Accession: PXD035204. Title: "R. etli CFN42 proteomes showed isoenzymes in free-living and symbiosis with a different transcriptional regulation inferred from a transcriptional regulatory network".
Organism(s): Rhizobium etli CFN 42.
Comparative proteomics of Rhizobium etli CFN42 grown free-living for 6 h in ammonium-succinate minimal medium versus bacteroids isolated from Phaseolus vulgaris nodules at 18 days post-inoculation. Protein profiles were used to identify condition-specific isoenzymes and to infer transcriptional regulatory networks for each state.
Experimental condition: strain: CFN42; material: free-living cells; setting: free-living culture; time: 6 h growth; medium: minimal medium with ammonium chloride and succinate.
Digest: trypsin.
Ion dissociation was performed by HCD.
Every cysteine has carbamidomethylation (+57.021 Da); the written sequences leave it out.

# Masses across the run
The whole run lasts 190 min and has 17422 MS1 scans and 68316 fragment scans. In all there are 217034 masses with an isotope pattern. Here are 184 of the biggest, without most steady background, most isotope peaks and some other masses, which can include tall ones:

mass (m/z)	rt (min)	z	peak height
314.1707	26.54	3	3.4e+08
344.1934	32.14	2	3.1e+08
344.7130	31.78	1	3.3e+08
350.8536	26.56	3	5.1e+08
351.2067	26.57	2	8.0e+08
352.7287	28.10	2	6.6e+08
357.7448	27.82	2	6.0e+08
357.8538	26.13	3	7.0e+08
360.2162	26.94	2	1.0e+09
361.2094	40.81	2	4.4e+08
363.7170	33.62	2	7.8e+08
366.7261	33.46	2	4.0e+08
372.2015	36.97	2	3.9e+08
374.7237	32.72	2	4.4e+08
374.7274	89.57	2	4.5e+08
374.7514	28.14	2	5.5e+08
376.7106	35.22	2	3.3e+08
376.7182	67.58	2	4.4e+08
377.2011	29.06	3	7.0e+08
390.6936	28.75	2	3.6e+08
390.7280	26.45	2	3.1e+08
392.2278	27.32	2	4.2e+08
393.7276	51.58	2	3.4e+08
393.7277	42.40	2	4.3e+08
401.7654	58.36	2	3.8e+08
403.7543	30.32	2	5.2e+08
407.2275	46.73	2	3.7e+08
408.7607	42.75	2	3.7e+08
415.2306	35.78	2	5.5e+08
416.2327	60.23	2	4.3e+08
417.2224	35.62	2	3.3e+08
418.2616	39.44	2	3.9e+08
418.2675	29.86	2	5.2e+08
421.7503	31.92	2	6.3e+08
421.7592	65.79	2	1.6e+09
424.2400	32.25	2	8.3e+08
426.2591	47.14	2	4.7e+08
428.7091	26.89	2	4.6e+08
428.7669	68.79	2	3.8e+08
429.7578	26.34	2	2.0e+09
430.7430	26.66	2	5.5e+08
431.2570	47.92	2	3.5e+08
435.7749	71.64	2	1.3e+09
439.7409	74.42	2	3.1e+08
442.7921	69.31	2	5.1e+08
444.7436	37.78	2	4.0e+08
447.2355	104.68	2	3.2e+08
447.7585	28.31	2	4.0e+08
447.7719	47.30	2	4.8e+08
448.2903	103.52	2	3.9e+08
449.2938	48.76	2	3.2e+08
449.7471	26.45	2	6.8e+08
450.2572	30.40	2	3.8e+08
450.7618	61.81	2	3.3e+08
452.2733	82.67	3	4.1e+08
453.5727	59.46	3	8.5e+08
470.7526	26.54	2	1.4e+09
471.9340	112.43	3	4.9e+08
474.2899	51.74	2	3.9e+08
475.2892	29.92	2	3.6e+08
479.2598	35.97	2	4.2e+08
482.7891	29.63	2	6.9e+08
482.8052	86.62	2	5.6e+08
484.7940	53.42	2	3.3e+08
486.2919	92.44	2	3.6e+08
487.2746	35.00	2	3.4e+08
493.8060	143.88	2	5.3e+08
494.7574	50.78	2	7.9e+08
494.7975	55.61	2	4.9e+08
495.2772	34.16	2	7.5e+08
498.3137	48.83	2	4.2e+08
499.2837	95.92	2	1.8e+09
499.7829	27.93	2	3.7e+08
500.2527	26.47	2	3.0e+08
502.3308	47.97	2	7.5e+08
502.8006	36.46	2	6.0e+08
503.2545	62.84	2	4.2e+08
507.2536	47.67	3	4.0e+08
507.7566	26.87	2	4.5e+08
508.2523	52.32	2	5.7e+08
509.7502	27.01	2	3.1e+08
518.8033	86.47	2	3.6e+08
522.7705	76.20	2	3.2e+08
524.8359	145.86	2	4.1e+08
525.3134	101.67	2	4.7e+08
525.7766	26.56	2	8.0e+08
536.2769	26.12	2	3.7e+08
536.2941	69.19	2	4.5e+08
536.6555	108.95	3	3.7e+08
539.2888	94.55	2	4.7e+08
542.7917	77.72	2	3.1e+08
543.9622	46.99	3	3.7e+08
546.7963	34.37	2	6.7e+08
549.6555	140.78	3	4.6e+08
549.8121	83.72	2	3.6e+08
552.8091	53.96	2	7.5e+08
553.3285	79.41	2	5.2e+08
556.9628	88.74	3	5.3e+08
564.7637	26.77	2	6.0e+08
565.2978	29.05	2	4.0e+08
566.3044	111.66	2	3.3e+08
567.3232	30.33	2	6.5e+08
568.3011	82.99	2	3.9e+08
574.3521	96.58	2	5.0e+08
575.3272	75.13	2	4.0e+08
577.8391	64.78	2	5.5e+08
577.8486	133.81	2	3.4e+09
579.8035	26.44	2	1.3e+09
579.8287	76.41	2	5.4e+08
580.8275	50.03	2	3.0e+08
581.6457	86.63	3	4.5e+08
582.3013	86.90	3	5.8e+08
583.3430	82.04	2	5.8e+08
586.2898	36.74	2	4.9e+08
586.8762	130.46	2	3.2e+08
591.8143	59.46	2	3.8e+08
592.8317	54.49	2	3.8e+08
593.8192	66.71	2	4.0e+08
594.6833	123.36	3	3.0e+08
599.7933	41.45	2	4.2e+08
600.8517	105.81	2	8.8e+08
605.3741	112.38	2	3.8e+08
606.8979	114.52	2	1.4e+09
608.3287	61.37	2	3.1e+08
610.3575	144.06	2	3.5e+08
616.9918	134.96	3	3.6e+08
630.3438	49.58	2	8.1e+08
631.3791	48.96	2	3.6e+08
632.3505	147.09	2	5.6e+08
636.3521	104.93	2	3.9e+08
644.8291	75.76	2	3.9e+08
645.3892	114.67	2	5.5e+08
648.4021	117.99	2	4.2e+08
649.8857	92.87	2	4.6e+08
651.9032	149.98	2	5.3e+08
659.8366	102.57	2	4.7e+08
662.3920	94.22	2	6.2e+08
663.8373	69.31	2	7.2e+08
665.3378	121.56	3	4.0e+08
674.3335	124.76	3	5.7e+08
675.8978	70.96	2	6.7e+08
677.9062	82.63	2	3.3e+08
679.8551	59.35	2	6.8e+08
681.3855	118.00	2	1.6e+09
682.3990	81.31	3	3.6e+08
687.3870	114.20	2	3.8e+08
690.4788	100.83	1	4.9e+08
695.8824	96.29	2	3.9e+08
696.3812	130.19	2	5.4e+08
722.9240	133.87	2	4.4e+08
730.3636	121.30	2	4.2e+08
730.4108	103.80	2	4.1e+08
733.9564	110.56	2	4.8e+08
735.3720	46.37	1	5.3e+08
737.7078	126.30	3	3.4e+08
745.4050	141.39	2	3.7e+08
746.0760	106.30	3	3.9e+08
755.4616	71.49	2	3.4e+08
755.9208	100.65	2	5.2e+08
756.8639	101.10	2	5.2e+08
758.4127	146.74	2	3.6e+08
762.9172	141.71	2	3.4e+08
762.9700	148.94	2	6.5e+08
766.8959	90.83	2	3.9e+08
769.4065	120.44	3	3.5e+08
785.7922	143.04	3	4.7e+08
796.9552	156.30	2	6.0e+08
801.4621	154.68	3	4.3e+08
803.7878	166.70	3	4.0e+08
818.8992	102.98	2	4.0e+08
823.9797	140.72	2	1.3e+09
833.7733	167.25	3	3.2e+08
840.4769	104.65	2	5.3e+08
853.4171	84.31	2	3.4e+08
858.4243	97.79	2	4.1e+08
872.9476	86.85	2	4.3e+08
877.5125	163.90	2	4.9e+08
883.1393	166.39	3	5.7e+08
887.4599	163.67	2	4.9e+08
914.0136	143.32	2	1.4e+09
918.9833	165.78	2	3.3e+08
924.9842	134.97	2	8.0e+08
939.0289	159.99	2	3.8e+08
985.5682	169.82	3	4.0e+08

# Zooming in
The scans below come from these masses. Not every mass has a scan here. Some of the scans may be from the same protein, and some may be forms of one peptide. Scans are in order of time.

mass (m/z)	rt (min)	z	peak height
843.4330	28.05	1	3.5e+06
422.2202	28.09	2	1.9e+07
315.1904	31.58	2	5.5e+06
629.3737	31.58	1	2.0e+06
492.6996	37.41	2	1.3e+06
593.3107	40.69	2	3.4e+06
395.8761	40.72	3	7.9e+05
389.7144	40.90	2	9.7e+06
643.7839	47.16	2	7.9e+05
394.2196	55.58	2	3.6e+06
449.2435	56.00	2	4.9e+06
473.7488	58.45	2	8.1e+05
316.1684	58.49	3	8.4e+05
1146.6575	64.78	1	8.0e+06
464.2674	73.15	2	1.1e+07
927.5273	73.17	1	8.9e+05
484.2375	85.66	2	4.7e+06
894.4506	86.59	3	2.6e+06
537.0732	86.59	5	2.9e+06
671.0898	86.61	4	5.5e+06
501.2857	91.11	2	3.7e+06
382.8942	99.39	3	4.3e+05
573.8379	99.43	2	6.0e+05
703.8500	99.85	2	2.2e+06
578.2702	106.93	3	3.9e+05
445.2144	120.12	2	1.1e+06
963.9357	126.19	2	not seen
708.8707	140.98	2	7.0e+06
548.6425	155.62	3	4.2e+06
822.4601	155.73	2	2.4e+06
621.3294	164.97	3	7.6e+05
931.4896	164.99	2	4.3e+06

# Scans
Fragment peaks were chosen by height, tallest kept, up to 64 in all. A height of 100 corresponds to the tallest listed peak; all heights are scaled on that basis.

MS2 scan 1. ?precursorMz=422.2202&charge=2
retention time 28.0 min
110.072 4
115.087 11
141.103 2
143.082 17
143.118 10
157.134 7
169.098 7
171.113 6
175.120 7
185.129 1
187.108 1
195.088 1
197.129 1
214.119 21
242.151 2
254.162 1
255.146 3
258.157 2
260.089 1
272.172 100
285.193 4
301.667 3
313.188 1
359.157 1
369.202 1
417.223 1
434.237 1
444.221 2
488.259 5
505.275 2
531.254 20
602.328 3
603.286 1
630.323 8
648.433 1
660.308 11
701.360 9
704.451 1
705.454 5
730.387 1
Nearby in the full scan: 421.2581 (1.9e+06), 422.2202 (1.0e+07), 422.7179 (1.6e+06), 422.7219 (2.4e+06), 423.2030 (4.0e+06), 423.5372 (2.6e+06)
Ion assignments: y1 +R (175.120), y2 +P (272.172), y4 +GD (444.221), y5 +S (531.254), y6 +V (630.323), y7 +A (701.360), b2 +AA (143.082), b3 +A (214.119), b4 +V (313.188), y2-H2O (254.162), y2-NH3 (255.146), a2 (115.087), a4 (285.193), internal-AV-CO (143.118), internal-VS-H2O (169.098), internal-AV (171.113), internal-VS (187.108), internal-AAV (242.151), internal-SGD (260.089), internal-VSGD (359.157)
Matches: {"AAAVSGDPR": "confident, 99%"}

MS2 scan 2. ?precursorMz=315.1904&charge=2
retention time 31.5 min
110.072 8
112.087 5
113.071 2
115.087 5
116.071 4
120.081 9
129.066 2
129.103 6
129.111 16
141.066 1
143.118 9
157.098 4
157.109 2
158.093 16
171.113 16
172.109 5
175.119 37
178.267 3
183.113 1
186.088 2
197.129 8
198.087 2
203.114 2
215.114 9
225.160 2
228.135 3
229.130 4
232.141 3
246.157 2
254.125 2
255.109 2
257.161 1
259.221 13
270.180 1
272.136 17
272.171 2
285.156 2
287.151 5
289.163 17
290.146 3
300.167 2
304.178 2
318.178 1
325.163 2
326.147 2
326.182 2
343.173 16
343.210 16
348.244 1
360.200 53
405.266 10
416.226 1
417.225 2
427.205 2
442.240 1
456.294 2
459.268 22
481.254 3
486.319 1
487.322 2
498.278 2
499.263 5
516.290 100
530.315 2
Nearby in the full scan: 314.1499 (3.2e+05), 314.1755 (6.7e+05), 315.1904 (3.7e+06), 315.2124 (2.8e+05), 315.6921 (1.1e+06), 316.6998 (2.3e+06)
Ion assignments: y1 +R (175.119), y2 +G (232.141), y3 +G (289.163), y4 +A (360.200), y5 +V (459.268), y6 +G (516.290), b2 +IG (171.113), b3 +V (270.180), y1-H2O (157.109), y1-NH3 (158.093), y2-NH3 (215.114), y3-NH3 (272.136), y4-NH3 (343.173), y5-NH3 (442.240), y6-NH3 (499.263), a2 (143.118), internal-AG (129.066), internal-GV-CO (129.103), internal-GV (157.098), internal-AGG (186.088), internal-GVA (228.135), internal-GVAG (285.156), imm. R-NH3 (112.087)
Matches: {"IGVAGGR": "confident, 99%"}

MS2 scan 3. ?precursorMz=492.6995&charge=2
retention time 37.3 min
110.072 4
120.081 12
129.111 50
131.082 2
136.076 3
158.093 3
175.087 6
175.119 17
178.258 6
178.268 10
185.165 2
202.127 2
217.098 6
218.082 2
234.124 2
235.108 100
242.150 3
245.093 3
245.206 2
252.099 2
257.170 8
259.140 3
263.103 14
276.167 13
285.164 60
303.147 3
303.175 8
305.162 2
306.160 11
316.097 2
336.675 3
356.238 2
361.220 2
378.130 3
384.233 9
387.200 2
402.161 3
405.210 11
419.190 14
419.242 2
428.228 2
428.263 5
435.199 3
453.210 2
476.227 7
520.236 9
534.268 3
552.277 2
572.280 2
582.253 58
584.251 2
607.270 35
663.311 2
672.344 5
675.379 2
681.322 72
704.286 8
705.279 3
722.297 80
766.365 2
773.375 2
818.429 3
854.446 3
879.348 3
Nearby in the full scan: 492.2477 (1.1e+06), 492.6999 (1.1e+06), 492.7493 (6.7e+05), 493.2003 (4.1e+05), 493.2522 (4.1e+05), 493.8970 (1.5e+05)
Ion assignments: y1 +R (175.119), y2 +T (276.167), y3 +E (405.210), y4 +D (520.236), y5 +S (607.270), y6 +D (722.297), b2 +DF (263.103), b3 +D (378.130), y1-NH3 (158.093), y2-NH3 (259.140), y3-H2O (387.200), y6-H2O (704.286), b2-H2O (245.093), a2 (235.108), imm. F (120.081)
Matches: {"DFDSDETR": "confident, 99%"}

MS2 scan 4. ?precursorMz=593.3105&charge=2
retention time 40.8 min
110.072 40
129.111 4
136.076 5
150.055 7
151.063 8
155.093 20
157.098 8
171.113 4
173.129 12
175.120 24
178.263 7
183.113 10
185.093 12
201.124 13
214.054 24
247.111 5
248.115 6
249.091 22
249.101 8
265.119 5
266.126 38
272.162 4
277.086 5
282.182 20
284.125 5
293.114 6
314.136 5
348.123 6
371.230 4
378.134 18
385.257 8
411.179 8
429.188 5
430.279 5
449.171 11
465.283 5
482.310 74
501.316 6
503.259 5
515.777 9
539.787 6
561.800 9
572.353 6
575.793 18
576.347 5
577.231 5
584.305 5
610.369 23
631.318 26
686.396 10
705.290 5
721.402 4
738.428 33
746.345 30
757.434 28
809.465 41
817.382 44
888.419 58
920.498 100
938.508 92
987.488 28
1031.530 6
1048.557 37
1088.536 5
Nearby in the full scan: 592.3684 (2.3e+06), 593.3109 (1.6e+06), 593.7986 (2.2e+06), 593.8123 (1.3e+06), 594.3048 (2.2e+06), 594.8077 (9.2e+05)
Ion assignments: y1 +R (175.120), y4 +AAI (430.279), y5 +A (501.316), y6 +A (572.353), y7 +N (686.396), y8 +A (757.434), y9 +Y (920.498), y10 +Q (1048.557), b2 +HQ (266.126), b3 +Y (429.188), y10-NH3 (1031.530), b2-H2O (248.115), b2-NH3 (249.101), b3-H2O (411.179), prec-H2O++ (584.305), imm. H (110.072), imm. Y (136.076)
Matches: {"HQYANAAAAIR": "confident, 99%"}
Likely interfering peptide: TM(ox)EAQQPPIR/2 at m/z 593.80, with b2 (249.091), b3 (378.134), y3 (385.257), b4 (449.171), y4 (482.310), b5 (577.231), y5 (610.369), b6 (705.290), y6 (738.428), y7 (809.465), y8 (938.508)

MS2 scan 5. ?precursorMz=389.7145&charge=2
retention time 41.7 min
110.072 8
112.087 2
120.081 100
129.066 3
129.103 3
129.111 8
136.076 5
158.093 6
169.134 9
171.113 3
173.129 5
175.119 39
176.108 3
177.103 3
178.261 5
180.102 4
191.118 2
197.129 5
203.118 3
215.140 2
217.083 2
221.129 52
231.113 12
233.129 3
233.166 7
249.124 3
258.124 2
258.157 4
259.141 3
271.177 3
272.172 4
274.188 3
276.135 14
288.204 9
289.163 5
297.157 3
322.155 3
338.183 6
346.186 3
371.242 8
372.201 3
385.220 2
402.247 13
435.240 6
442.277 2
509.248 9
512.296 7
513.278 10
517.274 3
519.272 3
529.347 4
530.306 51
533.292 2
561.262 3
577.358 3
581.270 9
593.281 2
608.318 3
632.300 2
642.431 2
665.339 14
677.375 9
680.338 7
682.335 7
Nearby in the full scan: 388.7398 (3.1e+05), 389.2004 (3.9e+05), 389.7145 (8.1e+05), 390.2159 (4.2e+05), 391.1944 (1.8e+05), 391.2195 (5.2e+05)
Ion assignments: y1 +R (175.119), y2 +N (289.163), y3 +G (346.186), y4 +Y (509.248), y5 +V (608.318), y6 +G (665.339), b2 +IG (171.113), y1-NH3 (158.093), imm. R-NH3 (112.087), imm. Y (136.076)
Matches: {"IGVYGNR": "probable, 90%"}

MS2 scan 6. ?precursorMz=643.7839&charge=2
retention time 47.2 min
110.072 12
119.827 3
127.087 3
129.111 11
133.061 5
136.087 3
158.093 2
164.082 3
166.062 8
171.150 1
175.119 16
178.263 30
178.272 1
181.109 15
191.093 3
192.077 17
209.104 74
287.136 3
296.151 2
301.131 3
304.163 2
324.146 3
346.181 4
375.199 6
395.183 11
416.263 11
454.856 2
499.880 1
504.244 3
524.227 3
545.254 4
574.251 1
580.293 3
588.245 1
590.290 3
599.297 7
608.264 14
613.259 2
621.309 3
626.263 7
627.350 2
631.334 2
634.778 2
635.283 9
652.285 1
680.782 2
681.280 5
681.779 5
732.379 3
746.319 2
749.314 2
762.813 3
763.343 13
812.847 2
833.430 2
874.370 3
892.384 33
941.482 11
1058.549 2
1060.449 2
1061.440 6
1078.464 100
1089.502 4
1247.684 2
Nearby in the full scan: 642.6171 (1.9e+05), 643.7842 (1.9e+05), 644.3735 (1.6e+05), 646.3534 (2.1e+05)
Ion assignments: y1 +R (175.119), y2 +E (304.163), y3 +A (375.199), y4 +E (504.244), y5 +M (635.283), y6 +Q (763.343), y7 +E (892.384), y8 +W (1078.464), y9++ +H (608.264), b2 +AH (209.104), b3 +W (395.183), b4 +E (524.227), b5 +Q (652.285), y1-NH3 (158.093), y2-NH3 (287.136), y6-NH3 (746.319), y7-H2O (874.370), y8-H2O (1060.449), y8-NH3 (1061.440), b2-H2O (191.093), a2 (181.109), prec-H2O++ (634.778), internal-HW-CO (296.151), internal-HW (324.146), imm. H (110.072)
Matches: {"AHWEQMEAER": "confident, 99%"}

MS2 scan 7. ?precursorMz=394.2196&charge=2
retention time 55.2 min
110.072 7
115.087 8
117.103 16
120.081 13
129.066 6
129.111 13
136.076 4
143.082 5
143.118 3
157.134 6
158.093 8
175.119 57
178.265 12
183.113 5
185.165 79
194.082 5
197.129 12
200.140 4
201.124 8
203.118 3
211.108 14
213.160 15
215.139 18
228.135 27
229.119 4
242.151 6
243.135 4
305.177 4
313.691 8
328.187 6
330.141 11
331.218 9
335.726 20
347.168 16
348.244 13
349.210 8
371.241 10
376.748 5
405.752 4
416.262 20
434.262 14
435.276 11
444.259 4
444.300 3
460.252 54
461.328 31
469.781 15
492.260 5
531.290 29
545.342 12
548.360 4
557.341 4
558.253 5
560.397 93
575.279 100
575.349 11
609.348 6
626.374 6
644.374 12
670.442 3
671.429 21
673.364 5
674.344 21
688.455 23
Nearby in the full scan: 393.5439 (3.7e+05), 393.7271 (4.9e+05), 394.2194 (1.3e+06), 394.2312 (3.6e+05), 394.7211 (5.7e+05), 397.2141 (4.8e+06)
Ion assignments: y1 +R (175.119), y3 +GD (347.168), y4 +I (460.252), y5 +D (575.279), y6 +V (674.344), b2 +LV (213.160), b3 +D (328.187), y1-NH3 (158.093), y3-NH3 (330.141), y5-NH3 (558.253), a2 (185.165)
Matches: {"LVDIGDR": "probable, 85%"}

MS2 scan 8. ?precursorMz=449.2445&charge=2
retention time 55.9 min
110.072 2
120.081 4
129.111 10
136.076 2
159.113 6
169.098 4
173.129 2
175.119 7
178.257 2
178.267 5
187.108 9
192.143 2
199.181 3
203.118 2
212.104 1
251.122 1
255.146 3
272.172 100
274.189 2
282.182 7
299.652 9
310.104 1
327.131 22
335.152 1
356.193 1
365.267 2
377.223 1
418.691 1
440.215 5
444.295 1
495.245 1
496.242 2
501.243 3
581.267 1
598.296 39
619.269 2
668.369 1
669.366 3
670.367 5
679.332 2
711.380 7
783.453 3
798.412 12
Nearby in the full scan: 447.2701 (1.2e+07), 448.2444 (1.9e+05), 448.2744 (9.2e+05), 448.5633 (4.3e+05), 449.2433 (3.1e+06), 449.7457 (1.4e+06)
Ion assignments: y1 +R (175.119), y2 +P (272.172), y4 +ND (501.243), y4++ (251.122), y5 +P (598.296), y5++ (299.652), y6 +L (711.380), y6++ (356.193), y7 +S (798.412), b2 +VS (187.108), y2-NH3 (255.146), y5-NH3 (581.267), b2-H2O (169.098), b3-H2O (282.182), a2 (159.113), internal-PN (212.104), internal-PND (327.131), internal-LPND (440.215)
Matches: {"VSLPNDPR": "confident, 99%"}

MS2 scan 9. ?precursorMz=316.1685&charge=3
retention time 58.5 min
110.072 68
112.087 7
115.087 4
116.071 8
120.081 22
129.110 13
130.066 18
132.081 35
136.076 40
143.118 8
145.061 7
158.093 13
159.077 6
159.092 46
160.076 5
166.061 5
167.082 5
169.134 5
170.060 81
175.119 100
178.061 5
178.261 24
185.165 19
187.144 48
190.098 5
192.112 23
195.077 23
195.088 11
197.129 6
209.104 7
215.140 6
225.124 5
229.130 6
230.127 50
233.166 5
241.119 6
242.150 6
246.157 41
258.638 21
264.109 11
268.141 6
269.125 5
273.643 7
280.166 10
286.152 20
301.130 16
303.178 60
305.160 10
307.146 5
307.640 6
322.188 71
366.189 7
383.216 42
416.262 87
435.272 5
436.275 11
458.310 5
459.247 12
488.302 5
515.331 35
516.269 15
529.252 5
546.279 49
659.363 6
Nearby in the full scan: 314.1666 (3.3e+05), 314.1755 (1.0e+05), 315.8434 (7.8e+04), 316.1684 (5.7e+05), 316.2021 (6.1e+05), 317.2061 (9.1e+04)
Ion assignments: y1 +R (175.119), y2 +A (246.157), y3 +H (383.216), y3++ (192.112), y4 +Y (546.279), y4++ (273.643), y5 +L (659.363), y1-NH3 (158.093), y2-NH3 (229.130), y3-NH3 (366.189), y4-NH3 (529.252), imm. H (110.072), imm. R-NH3 (112.087), imm. Y (136.076), imm. W (159.092)
Matches: {"WTLYHAR": "probable, 95%"}

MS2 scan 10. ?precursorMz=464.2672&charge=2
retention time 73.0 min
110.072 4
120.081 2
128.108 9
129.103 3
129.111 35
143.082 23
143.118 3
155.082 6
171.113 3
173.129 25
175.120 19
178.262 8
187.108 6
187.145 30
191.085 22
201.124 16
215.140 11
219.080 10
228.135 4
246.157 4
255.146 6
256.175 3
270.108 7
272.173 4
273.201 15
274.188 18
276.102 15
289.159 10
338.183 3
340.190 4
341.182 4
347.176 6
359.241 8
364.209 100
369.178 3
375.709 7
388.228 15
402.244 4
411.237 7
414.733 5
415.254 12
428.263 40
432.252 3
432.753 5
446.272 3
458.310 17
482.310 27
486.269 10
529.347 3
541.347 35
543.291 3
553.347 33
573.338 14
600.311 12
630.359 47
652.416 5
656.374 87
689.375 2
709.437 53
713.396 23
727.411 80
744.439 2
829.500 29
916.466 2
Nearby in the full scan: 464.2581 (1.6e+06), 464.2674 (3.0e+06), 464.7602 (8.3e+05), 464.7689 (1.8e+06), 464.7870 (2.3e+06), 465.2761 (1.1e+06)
Ion assignments: y1 +R (175.120), y2 +A (246.157), y3 +L (359.241), y4 +V (458.310), y5 +D (573.338), y6 +G (630.359), y7 +P (727.411), y7++ (364.209), y8++ +T (414.733), b2 +VT (201.124), a2 (173.129), internal-PGD (270.108), internal-PGDV (369.178)
Matches: {"VTPGDVLAR": "confident, 99%"}
Likely interfering peptide: SMGVAPIPR/2 at m/z 464.26, with b2 (219.080), y2 (272.173), b3 (276.102), y4 (482.310), y5 (553.347), y6 (652.416), y7 (709.437)

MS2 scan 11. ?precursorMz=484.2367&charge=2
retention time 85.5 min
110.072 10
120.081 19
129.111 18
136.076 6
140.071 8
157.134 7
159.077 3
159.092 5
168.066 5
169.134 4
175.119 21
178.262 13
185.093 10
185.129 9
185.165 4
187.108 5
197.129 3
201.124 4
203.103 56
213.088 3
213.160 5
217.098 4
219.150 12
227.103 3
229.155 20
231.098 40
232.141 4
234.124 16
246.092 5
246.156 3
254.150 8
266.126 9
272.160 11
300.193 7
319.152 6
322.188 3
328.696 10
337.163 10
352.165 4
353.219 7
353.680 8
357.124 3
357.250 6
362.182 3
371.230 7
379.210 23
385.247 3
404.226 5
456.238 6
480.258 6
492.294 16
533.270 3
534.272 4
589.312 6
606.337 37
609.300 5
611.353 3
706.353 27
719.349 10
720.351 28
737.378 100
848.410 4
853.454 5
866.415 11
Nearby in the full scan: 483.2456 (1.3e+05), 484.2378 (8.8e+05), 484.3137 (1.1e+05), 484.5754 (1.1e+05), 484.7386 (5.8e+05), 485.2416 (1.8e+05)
Ion assignments: y1 +R (175.119), y2 +F (322.188), y3 +G (379.210), y4 +L (492.294), y5 +N (606.337), y6 +M (737.378), y7 +E (866.415), b2 +TE (231.098), y3-NH3 (362.182), y5-NH3 (589.312), y6-NH3 (720.351), y7-H2O (848.410), b2-H2O (213.088), a2 (203.103), internal-MN (246.092), imm. F (120.081)
Matches: {"TEMNLGFR": "confident, 99%"}

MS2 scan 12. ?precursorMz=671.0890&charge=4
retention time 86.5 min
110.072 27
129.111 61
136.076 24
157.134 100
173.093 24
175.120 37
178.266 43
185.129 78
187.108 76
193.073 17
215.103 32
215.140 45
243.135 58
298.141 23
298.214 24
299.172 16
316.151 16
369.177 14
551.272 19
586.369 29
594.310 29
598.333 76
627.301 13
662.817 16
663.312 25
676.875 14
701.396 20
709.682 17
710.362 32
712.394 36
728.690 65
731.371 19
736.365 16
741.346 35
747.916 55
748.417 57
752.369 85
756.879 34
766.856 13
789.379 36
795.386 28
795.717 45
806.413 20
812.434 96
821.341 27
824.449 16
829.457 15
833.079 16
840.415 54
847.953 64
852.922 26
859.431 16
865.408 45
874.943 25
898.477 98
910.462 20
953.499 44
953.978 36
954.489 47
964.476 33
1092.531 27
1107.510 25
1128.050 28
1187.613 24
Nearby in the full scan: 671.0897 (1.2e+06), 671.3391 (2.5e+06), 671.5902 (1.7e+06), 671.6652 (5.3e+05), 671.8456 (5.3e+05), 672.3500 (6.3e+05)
Ion assignments: y1 +R (175.120), y4 +WHE (627.301), y5 +N (741.346), y6 +V (840.415), y7 +L (953.499), y9 +PH (1187.613), y9++ (594.310), y12++ +HTS (756.879), y13++ +V (806.413), y14++ +H (874.943), y15++ +A (910.462), y16++ +S (953.978), y18+++ +GY (709.682), y19++ +G (1092.531), y19+++ (728.690), y20++ +A (1128.050), y20+++ (752.369), y21+++ +E (795.386), y22+++ +L (833.079), b2 +AL (185.129), b3 +L (298.214), a2 (157.134), imm. H (110.072), imm. Y (136.076), y21+++ M+1 (795.717)
Matches: {"ALLEAGGYSAHVHTSPHLVNWHER": "confident, 99%"}
Likely interfering peptide: DVTAEAARPAAQQDGAILGR/3 at m/z 670.68, with b2 (215.103), b3 (316.151), y6 (586.369), y7 (701.396), y8 (829.457)

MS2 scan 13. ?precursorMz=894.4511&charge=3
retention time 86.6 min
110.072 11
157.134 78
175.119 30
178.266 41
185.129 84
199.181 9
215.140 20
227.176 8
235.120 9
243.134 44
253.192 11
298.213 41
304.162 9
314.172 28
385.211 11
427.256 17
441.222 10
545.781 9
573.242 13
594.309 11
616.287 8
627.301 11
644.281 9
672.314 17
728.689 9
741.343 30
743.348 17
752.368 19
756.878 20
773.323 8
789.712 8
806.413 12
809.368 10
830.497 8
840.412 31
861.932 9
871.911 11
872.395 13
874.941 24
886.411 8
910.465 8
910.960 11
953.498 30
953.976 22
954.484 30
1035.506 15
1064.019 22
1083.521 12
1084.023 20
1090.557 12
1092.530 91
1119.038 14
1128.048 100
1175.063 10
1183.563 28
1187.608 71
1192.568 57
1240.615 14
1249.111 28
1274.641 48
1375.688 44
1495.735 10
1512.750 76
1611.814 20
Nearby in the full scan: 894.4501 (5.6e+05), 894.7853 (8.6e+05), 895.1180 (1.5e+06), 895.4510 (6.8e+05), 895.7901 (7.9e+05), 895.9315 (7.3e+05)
Same neutral mass as scan 12, in a different charge state and at about the same time. The peaks in common include scan 12's y9++, y12++, y13++, y14++, y15++, y16++, y19++ and y20++.
Ion assignments: y1 +R (175.119), y2 +E (304.162), y3 +H (441.222), y4 +W (627.301), y5 +N (741.343), y6 +V (840.412), y7 +L (953.498), y8 +H (1090.557), y8++ (545.781), y9 +P (1187.608), y9++ (594.309), y10 +S (1274.641), y11 +T (1375.688), y12 +H (1512.750), y12++ (756.878), y13 +V (1611.814), y13++ (806.413), y14++ +H (874.941), y15++ +A (910.465), y16++ +S (953.976), y17++ +Y (1035.506), y18++ +G (1064.019), y19++ +G (1092.530), y20++ +A (1128.048), y21++ +E (1192.568), y22++ +L (1249.111), b2 +AL (185.129), b3 +L (298.213), b4 +E (427.256), y19-H2O++ (1083.521), y19-NH3++ (1084.023), y20-H2O++ (1119.038), y21-H2O++ (1183.563), a2 (157.134), internal-LL-CO (199.181), internal-LE-CO (215.140), internal-LL (227.176), internal-PH (235.120), internal-LE (243.134), internal-LEA (314.172), imm. H (110.072), y15++ M+1 (910.960), y16++ M+1 (954.484)
Matches: {"ALLEAGGYSAHVHTSPHLVNWHER": "confident, 99%"}

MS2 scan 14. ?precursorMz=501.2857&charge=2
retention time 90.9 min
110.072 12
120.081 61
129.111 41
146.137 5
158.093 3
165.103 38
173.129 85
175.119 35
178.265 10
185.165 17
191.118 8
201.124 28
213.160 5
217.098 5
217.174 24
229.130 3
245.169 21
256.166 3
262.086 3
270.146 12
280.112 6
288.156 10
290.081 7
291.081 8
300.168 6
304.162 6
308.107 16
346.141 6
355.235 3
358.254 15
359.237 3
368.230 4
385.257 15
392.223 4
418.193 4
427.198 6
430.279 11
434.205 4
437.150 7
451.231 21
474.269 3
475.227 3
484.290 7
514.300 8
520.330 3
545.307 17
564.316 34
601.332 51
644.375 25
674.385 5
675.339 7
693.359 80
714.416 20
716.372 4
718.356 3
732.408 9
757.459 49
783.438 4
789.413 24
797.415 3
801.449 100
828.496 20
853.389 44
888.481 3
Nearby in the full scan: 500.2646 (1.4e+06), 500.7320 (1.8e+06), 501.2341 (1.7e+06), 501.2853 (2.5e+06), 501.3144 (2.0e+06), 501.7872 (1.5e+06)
Ion assignments: y1 +R (175.119), y3 +IA (359.237), y4 +D (474.269), y6 +SI (674.385), y7 +D (789.413), y8 +V (888.481), b2 +LV (213.160), y1-NH3 (158.093), y2-NH3 (229.130), a2 (185.165)
Matches: {"LVDSIDIAR": "probable, 85%"}

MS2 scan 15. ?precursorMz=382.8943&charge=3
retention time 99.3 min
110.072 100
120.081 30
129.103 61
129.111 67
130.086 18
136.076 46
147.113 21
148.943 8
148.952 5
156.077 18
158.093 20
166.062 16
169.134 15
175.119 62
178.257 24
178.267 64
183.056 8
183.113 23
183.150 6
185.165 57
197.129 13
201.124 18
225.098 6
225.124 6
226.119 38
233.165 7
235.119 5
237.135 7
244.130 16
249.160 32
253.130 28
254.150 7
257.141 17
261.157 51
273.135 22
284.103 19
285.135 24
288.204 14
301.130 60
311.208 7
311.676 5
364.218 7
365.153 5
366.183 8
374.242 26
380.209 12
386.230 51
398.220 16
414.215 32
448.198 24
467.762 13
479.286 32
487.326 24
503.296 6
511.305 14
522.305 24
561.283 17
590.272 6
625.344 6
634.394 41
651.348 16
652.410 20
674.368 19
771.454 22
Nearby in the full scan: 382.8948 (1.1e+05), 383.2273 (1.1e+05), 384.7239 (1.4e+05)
Ion assignments: y1 +K (147.113), y2 +N (261.157), y3 +L (374.242), y4 +L (487.326), y5 +F (634.394), y6 +H (771.454), y6++ (386.230), y7++ +Y (467.762), y1-H2O (129.103), y1-NH3 (130.086), y2-NH3 (244.130), a2 (185.165), internal-HFL (398.220), internal-LYH (414.215), internal-YHF (448.198), internal-HFLL (511.305), internal-LYHF (561.283), imm. H (110.072), imm. F (120.081), imm. Y (136.076)
Matches: {"VLYHFLLNK": "confident, 99%"}

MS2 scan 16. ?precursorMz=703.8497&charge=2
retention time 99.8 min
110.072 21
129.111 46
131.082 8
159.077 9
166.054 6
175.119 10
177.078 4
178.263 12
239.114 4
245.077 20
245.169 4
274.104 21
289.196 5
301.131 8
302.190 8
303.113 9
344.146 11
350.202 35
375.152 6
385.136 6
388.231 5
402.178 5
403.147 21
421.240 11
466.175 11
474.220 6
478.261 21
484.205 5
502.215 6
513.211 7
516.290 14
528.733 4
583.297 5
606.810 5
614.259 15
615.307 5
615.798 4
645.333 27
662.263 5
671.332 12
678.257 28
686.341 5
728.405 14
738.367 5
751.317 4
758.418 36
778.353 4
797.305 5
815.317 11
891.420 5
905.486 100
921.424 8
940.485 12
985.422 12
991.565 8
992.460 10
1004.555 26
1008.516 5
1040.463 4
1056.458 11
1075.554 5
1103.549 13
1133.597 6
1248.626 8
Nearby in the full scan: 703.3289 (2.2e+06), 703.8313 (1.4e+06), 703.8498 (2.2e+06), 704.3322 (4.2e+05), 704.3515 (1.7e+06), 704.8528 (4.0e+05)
Ion assignments: y1 +R (175.119), y3 +NV (388.231), y4 +Q (516.290), y5 +E (645.333), y6 +L (758.418), y7 +F (905.486), y8 +V (1004.555), y9 +E (1133.597), y10 +D (1248.626), b2 +SA (159.077), b3 +D (274.104), b4 +E (403.147), b5 +V (502.215), b8 +FLE (891.420), b4-H2O (385.136), b5-H2O (484.205), a2 (131.082), a4 (375.152), a5 (474.220), internal-DE (245.077), internal-DEV (344.146)
Matches: {"SADEVFLEQNVR": "confident, 99%"}

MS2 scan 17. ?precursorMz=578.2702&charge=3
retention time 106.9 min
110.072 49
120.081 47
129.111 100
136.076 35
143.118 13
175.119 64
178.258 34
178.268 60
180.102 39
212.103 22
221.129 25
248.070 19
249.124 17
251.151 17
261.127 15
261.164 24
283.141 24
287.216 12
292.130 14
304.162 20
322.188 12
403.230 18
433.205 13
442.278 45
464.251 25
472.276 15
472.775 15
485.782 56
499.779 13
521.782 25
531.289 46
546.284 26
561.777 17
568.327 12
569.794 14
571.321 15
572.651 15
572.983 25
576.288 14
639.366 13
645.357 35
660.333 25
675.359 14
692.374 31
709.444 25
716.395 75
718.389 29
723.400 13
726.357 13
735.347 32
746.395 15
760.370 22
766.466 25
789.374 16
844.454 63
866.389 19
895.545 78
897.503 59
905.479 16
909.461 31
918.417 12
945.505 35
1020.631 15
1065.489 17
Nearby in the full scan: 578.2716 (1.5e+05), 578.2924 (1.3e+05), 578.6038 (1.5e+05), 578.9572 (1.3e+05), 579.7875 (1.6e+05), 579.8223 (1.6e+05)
Ion assignments: y1 +R (175.119), y3 +LD (403.230), y5 +GA (531.289), y6 +E (660.333), y7 +E (789.374), y8 +E (918.417), y9 +F (1065.489), b2 +SC (248.070), imm. H (110.072), imm. F (120.081)
Matches: {"SCLAHVFEEEGALDR": "confident, 99%"}

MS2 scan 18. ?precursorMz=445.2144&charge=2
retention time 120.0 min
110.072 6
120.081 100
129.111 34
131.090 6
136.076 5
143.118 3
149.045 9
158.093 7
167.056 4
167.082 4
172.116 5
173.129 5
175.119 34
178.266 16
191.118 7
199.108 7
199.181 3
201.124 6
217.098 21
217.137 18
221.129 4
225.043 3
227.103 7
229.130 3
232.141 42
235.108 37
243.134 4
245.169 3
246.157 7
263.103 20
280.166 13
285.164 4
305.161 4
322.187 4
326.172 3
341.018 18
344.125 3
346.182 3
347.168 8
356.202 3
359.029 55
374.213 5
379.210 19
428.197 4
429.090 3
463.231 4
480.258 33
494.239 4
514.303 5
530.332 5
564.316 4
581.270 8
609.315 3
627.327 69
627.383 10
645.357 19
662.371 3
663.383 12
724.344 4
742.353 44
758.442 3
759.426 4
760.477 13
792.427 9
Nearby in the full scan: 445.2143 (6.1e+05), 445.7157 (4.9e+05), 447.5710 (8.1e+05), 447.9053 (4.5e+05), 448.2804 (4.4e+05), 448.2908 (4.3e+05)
Ion assignments: y1 +R (175.119), y2 +F (322.187), y3 +G (379.210), y4 +T (480.258), y5 +F (627.327), y6 +D (742.353), b2 +FD (263.103), y1-NH3 (158.093), y2-NH3 (305.161), y4-NH3 (463.231), y5-H2O (609.315), y6-H2O (724.344), a2 (235.108), imm. F (120.081)
Matches: {"FDFTGFR": "confident, 98%"}

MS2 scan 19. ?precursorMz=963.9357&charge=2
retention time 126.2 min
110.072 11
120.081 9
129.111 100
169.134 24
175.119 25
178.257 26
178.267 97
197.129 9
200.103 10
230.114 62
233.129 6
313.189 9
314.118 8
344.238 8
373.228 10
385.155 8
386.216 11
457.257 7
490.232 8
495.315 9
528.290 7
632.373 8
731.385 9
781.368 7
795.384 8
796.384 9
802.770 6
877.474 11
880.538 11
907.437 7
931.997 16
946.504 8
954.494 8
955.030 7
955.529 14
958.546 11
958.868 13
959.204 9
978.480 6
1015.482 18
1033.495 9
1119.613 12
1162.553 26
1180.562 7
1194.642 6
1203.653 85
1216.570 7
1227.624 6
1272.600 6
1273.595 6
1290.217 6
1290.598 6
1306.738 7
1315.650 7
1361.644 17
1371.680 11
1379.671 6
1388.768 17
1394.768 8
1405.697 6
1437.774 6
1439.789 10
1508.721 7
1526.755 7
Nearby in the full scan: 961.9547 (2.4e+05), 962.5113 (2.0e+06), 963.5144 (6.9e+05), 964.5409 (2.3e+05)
Ion assignments: no assignments
Matches: no confident match

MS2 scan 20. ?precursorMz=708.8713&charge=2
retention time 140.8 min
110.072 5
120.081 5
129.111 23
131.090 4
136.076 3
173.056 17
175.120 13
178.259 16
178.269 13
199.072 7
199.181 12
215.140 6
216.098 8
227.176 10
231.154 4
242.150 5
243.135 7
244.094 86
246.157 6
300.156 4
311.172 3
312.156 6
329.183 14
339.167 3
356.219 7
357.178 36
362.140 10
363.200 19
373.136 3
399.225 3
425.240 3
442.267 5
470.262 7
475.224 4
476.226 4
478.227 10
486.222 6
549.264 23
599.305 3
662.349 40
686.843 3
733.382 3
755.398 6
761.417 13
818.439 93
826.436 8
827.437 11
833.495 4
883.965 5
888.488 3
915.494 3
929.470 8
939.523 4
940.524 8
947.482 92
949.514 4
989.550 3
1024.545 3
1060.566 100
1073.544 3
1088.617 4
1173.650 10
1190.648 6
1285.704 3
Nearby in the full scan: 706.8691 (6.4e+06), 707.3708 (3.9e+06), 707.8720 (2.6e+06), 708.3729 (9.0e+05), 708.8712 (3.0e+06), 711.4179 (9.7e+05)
Ion assignments: y1 +R (175.120), y3 +TS (363.200), y4 +D (478.227), y5 +A (549.264), y6 +I (662.349), y7 +V (761.417), y8 +G (818.439), y9 +E (947.482), y10 +L (1060.566), y11 +I (1173.650), b2 +DG (173.056), b3 +A (244.094), b4 +I (357.178), b5 +L (470.262), b6 +E (599.305), b8 +GV (755.398), b10 +IA (939.523), y9-H2O (929.470), b4-H2O (339.167), a3 (216.098), a4 (329.183), a5 (442.267), internal-IL-CO (199.181), internal-LE-CO (215.140), internal-IL (227.176), internal-GAI (242.150), internal-LE (243.135), internal-LEG (300.156), internal-ILE (356.219), internal-LEGV (399.225)
Matches: {"DGAILEGVIADTSR": "confident, 99%"}

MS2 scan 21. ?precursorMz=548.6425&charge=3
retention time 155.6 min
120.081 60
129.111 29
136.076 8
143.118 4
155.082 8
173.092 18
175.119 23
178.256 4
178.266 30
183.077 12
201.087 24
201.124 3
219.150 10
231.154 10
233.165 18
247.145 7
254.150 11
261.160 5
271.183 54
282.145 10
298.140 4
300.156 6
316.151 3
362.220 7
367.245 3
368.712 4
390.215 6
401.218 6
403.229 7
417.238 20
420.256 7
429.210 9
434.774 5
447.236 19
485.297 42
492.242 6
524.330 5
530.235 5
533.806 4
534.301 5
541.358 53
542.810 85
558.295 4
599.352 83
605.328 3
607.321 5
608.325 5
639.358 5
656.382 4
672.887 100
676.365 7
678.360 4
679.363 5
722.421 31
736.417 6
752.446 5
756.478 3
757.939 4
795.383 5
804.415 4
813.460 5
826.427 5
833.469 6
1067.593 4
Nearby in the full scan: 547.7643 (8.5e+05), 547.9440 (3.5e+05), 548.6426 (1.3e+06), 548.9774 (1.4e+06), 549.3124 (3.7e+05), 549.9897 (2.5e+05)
Ion assignments: y1 +R (175.119), y4 +PLR (541.358), y4++ (271.183), y5 +D (656.382), y7++ +VL (434.774), y8++ +T (485.297), y9++ +D (542.810), y10++ +I (599.352), y11++ +F (672.887), y12++ +V (722.421), y13++ +A (757.939), b2 +EA (201.087), b3 +V (300.156), y4-NH3 (524.330), y5-NH3 (639.358), y6-NH3 (752.446), y9-NH3 (1067.593), y9-H2O++ (533.806), y9-NH3++ (534.301), b2-H2O (183.077), b3-H2O (282.145), b4-H2O (429.210), a2 (173.092), internal-TV (201.124), internal-VF-CO (219.150), internal-FI-CO (233.165), internal-VF (247.145), internal-FI (261.160), internal-DTV-H2O (298.140), internal-DTV (316.151), internal-PLR (367.245), imm. F (120.081)
Matches: {"EAVFIDTVLDPLRR": "confident, 99%"}

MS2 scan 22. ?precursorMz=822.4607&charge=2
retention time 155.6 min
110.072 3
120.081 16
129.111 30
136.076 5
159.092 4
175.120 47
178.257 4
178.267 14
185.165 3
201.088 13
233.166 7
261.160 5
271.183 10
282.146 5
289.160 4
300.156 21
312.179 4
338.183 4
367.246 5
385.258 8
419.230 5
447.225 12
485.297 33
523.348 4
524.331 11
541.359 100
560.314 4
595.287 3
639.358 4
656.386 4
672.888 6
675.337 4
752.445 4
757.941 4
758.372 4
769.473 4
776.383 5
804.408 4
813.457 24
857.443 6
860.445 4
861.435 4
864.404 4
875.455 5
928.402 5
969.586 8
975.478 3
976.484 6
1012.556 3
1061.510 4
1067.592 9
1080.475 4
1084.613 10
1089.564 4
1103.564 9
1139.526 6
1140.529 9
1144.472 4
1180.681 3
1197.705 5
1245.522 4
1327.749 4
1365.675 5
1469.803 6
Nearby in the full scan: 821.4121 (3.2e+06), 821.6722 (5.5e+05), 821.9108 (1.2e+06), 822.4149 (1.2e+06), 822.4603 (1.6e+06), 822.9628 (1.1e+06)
Same neutral mass as scan 21, at another charge and at about the same time. Shared peaks include that scan's b2, b3, y1, y4, y5, y8++, y11++ and y13++.
Ion assignments: y1 +R (175.120), y4 +PLR (541.359), y5 +D (656.386), y6 +L (769.473), y8 +TV (969.586), y8++ (485.297), y9 +D (1084.613), y10 +I (1197.705), y11++ +F (672.888), y13++ +AV (757.941), b2 +EA (201.088), b3 +V (300.156), b4 +F (447.225), b5 +I (560.314), b6 +D (675.337), b7 +T (776.383), b8 +V (875.455), b10 +LD (1103.564), b13 +PLR (1469.803), y4-H2O (523.348), y4-NH3 (524.331), y5-NH3 (639.358), y6-NH3 (752.445), y9-NH3 (1067.592), y10-NH3 (1180.681), y11-NH3 (1327.749), b3-H2O (282.146), b7-H2O (758.372), b8-H2O (857.443), a4 (419.230), prec-H2O++ (813.457), internal-FI-CO (233.166), internal-FI (261.160), internal-PLR (367.246), imm. F (120.081)
Matches: {"EAVFIDTVLDPLRR": "confident, 99%"}

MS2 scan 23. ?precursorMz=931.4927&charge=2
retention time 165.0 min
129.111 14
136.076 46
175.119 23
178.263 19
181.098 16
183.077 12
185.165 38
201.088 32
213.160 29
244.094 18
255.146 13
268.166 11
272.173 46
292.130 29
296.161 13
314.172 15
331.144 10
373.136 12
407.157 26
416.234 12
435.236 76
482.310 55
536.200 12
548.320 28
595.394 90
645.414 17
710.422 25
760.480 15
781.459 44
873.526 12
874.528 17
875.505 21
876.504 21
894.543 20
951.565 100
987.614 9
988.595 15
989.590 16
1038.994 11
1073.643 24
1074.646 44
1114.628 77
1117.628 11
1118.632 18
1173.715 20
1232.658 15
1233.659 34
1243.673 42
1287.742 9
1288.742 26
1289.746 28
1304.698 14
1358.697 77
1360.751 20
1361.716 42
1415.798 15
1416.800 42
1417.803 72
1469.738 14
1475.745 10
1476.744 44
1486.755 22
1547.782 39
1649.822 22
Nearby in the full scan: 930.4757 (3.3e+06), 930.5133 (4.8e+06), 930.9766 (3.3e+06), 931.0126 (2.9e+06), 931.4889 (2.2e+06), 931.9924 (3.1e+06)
Ion assignments: y1 +R (175.119), y2 +P (272.173), y4 +PL (482.310), y5 +L (595.394), y6 +D (710.422), y7 +A (781.459), y8 +L (894.543), y9 +G (951.565), y10 +Y (1114.628), y11 +E (1243.673), y12 +D (1358.697), y13 +Q (1486.755), y14 +Y (1649.822), b2 +LV (213.160), y2-NH3 (255.146), y13-NH3 (1469.738), a2 (185.165), internal-QD (244.094), internal-YQ (292.130), internal-QDE (373.136), internal-YQD (407.157), internal-YQDE (536.200), imm. Y (136.076)
Matches: {"LVYQDEYGLADLPLPR": "confident, 99%"}

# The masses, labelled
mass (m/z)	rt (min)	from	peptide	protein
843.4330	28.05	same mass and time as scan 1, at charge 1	AAAVSGDPR	pyrC
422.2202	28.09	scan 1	AAAVSGDPR	pyrC
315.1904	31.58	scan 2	IGVAGGR	folC
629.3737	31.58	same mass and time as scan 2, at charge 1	IGVAGGR	folC
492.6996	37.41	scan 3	DFDSDETR	Hypothetical conserved protein (Q2K5N7)
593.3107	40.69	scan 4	HQYANAAAAIR	folC
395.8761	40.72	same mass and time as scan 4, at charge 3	HQYANAAAAIR	folC
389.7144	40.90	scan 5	IGVYGNR	Hypothetical conserved protein (Q2K5N7)
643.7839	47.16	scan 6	AHWEQMEAER	Hypothetical conserved protein (Q2K5N7)
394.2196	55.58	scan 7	LVDIGDR	Multidrug efflux transporter protein (Q2K3Z3)
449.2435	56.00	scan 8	VSLPNDPR	Multidrug efflux transporter protein (Q2K3Z3)
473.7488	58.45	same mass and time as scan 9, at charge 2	WTLYHAR	Endonuclease/exonuclease/phosphatase family protein (Q2K6P4)
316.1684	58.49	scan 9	WTLYHAR	Endonuclease/exonuclease/phosphatase family protein (Q2K6P4)
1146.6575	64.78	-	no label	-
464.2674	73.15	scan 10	VTPGDVLAR	Multidrug efflux transporter protein (Q2K3Z3)
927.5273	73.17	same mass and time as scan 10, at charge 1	VTPGDVLAR	Multidrug efflux transporter protein (Q2K3Z3)
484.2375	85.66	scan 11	TEMNLGFR	Multidrug efflux transporter protein (Q2K3Z3)
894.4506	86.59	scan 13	ALLEAGGYSAHVHTSPHLVNWHER	folC
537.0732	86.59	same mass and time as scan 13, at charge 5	ALLEAGGYSAHVHTSPHLVNWHER	folC
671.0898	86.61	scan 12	ALLEAGGYSAHVHTSPHLVNWHER	folC
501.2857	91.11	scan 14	LVDSIDIAR	Hypothetical conserved protein (Q2K5N7)
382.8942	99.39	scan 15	VLYHFLLNK	nuoL
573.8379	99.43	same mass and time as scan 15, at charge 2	VLYHFLLNK	nuoL
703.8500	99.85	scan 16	SADEVFLEQNVR	Hypothetical conserved protein (Q2K5N7)
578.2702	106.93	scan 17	SCLAHVFEEEGALDR	pyrC
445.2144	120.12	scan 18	FDFTGFR	Endonuclease/exonuclease/phosphatase family protein (Q2K6P4)
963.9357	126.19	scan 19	no label	-
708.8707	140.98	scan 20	DGAILEGVIADTSR	pyrC
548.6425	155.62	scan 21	EAVFIDTVLDPLRR	pyrC
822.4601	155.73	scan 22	EAVFIDTVLDPLRR	pyrC
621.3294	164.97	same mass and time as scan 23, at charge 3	LVYQDEYGLADLPLPR	folC
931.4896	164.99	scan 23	LVYQDEYGLADLPLPR	folC

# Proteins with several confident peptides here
- Scans 1, 17, 20, 21 and 22: 4 peptides of Dihydroorotase (pyrC, Q2KCZ6). These scans cover residues 18-31, 150-163, 233-241 and 273-287 of its 348 residues.
- Scans 2, 4, 12, 13 and 23: 4 peptides of tetrahydrofolate synthase (folC, Q2KE79). These scans cover residues 50-73, 76-82, 226-241 and 246-256 of its 431 residues.
- Scans 3, 5, 6, 14 and 16: 5 peptides of Hypothetical conserved protein (RHE_CH03083, Q2K5N7). These scans cover residues 34-53, 166-174 and 191-207 of its 357 residues.
- Scans 7, 8, 10 and 11: 4 peptides of Multidrug efflux transporter protein (RHE_CH03688, Q2K3Z3). These scans cover residues 68-75, 84-99 and 268-275 of its 379 residues.
- Scans 9 and 18: 2 peptides of Endonuclease/exonuclease/phosphatase family protein (RHE_CH02722, Q2K6P4). These scans cover residues 17-23 and 290-296 of its 369 residues.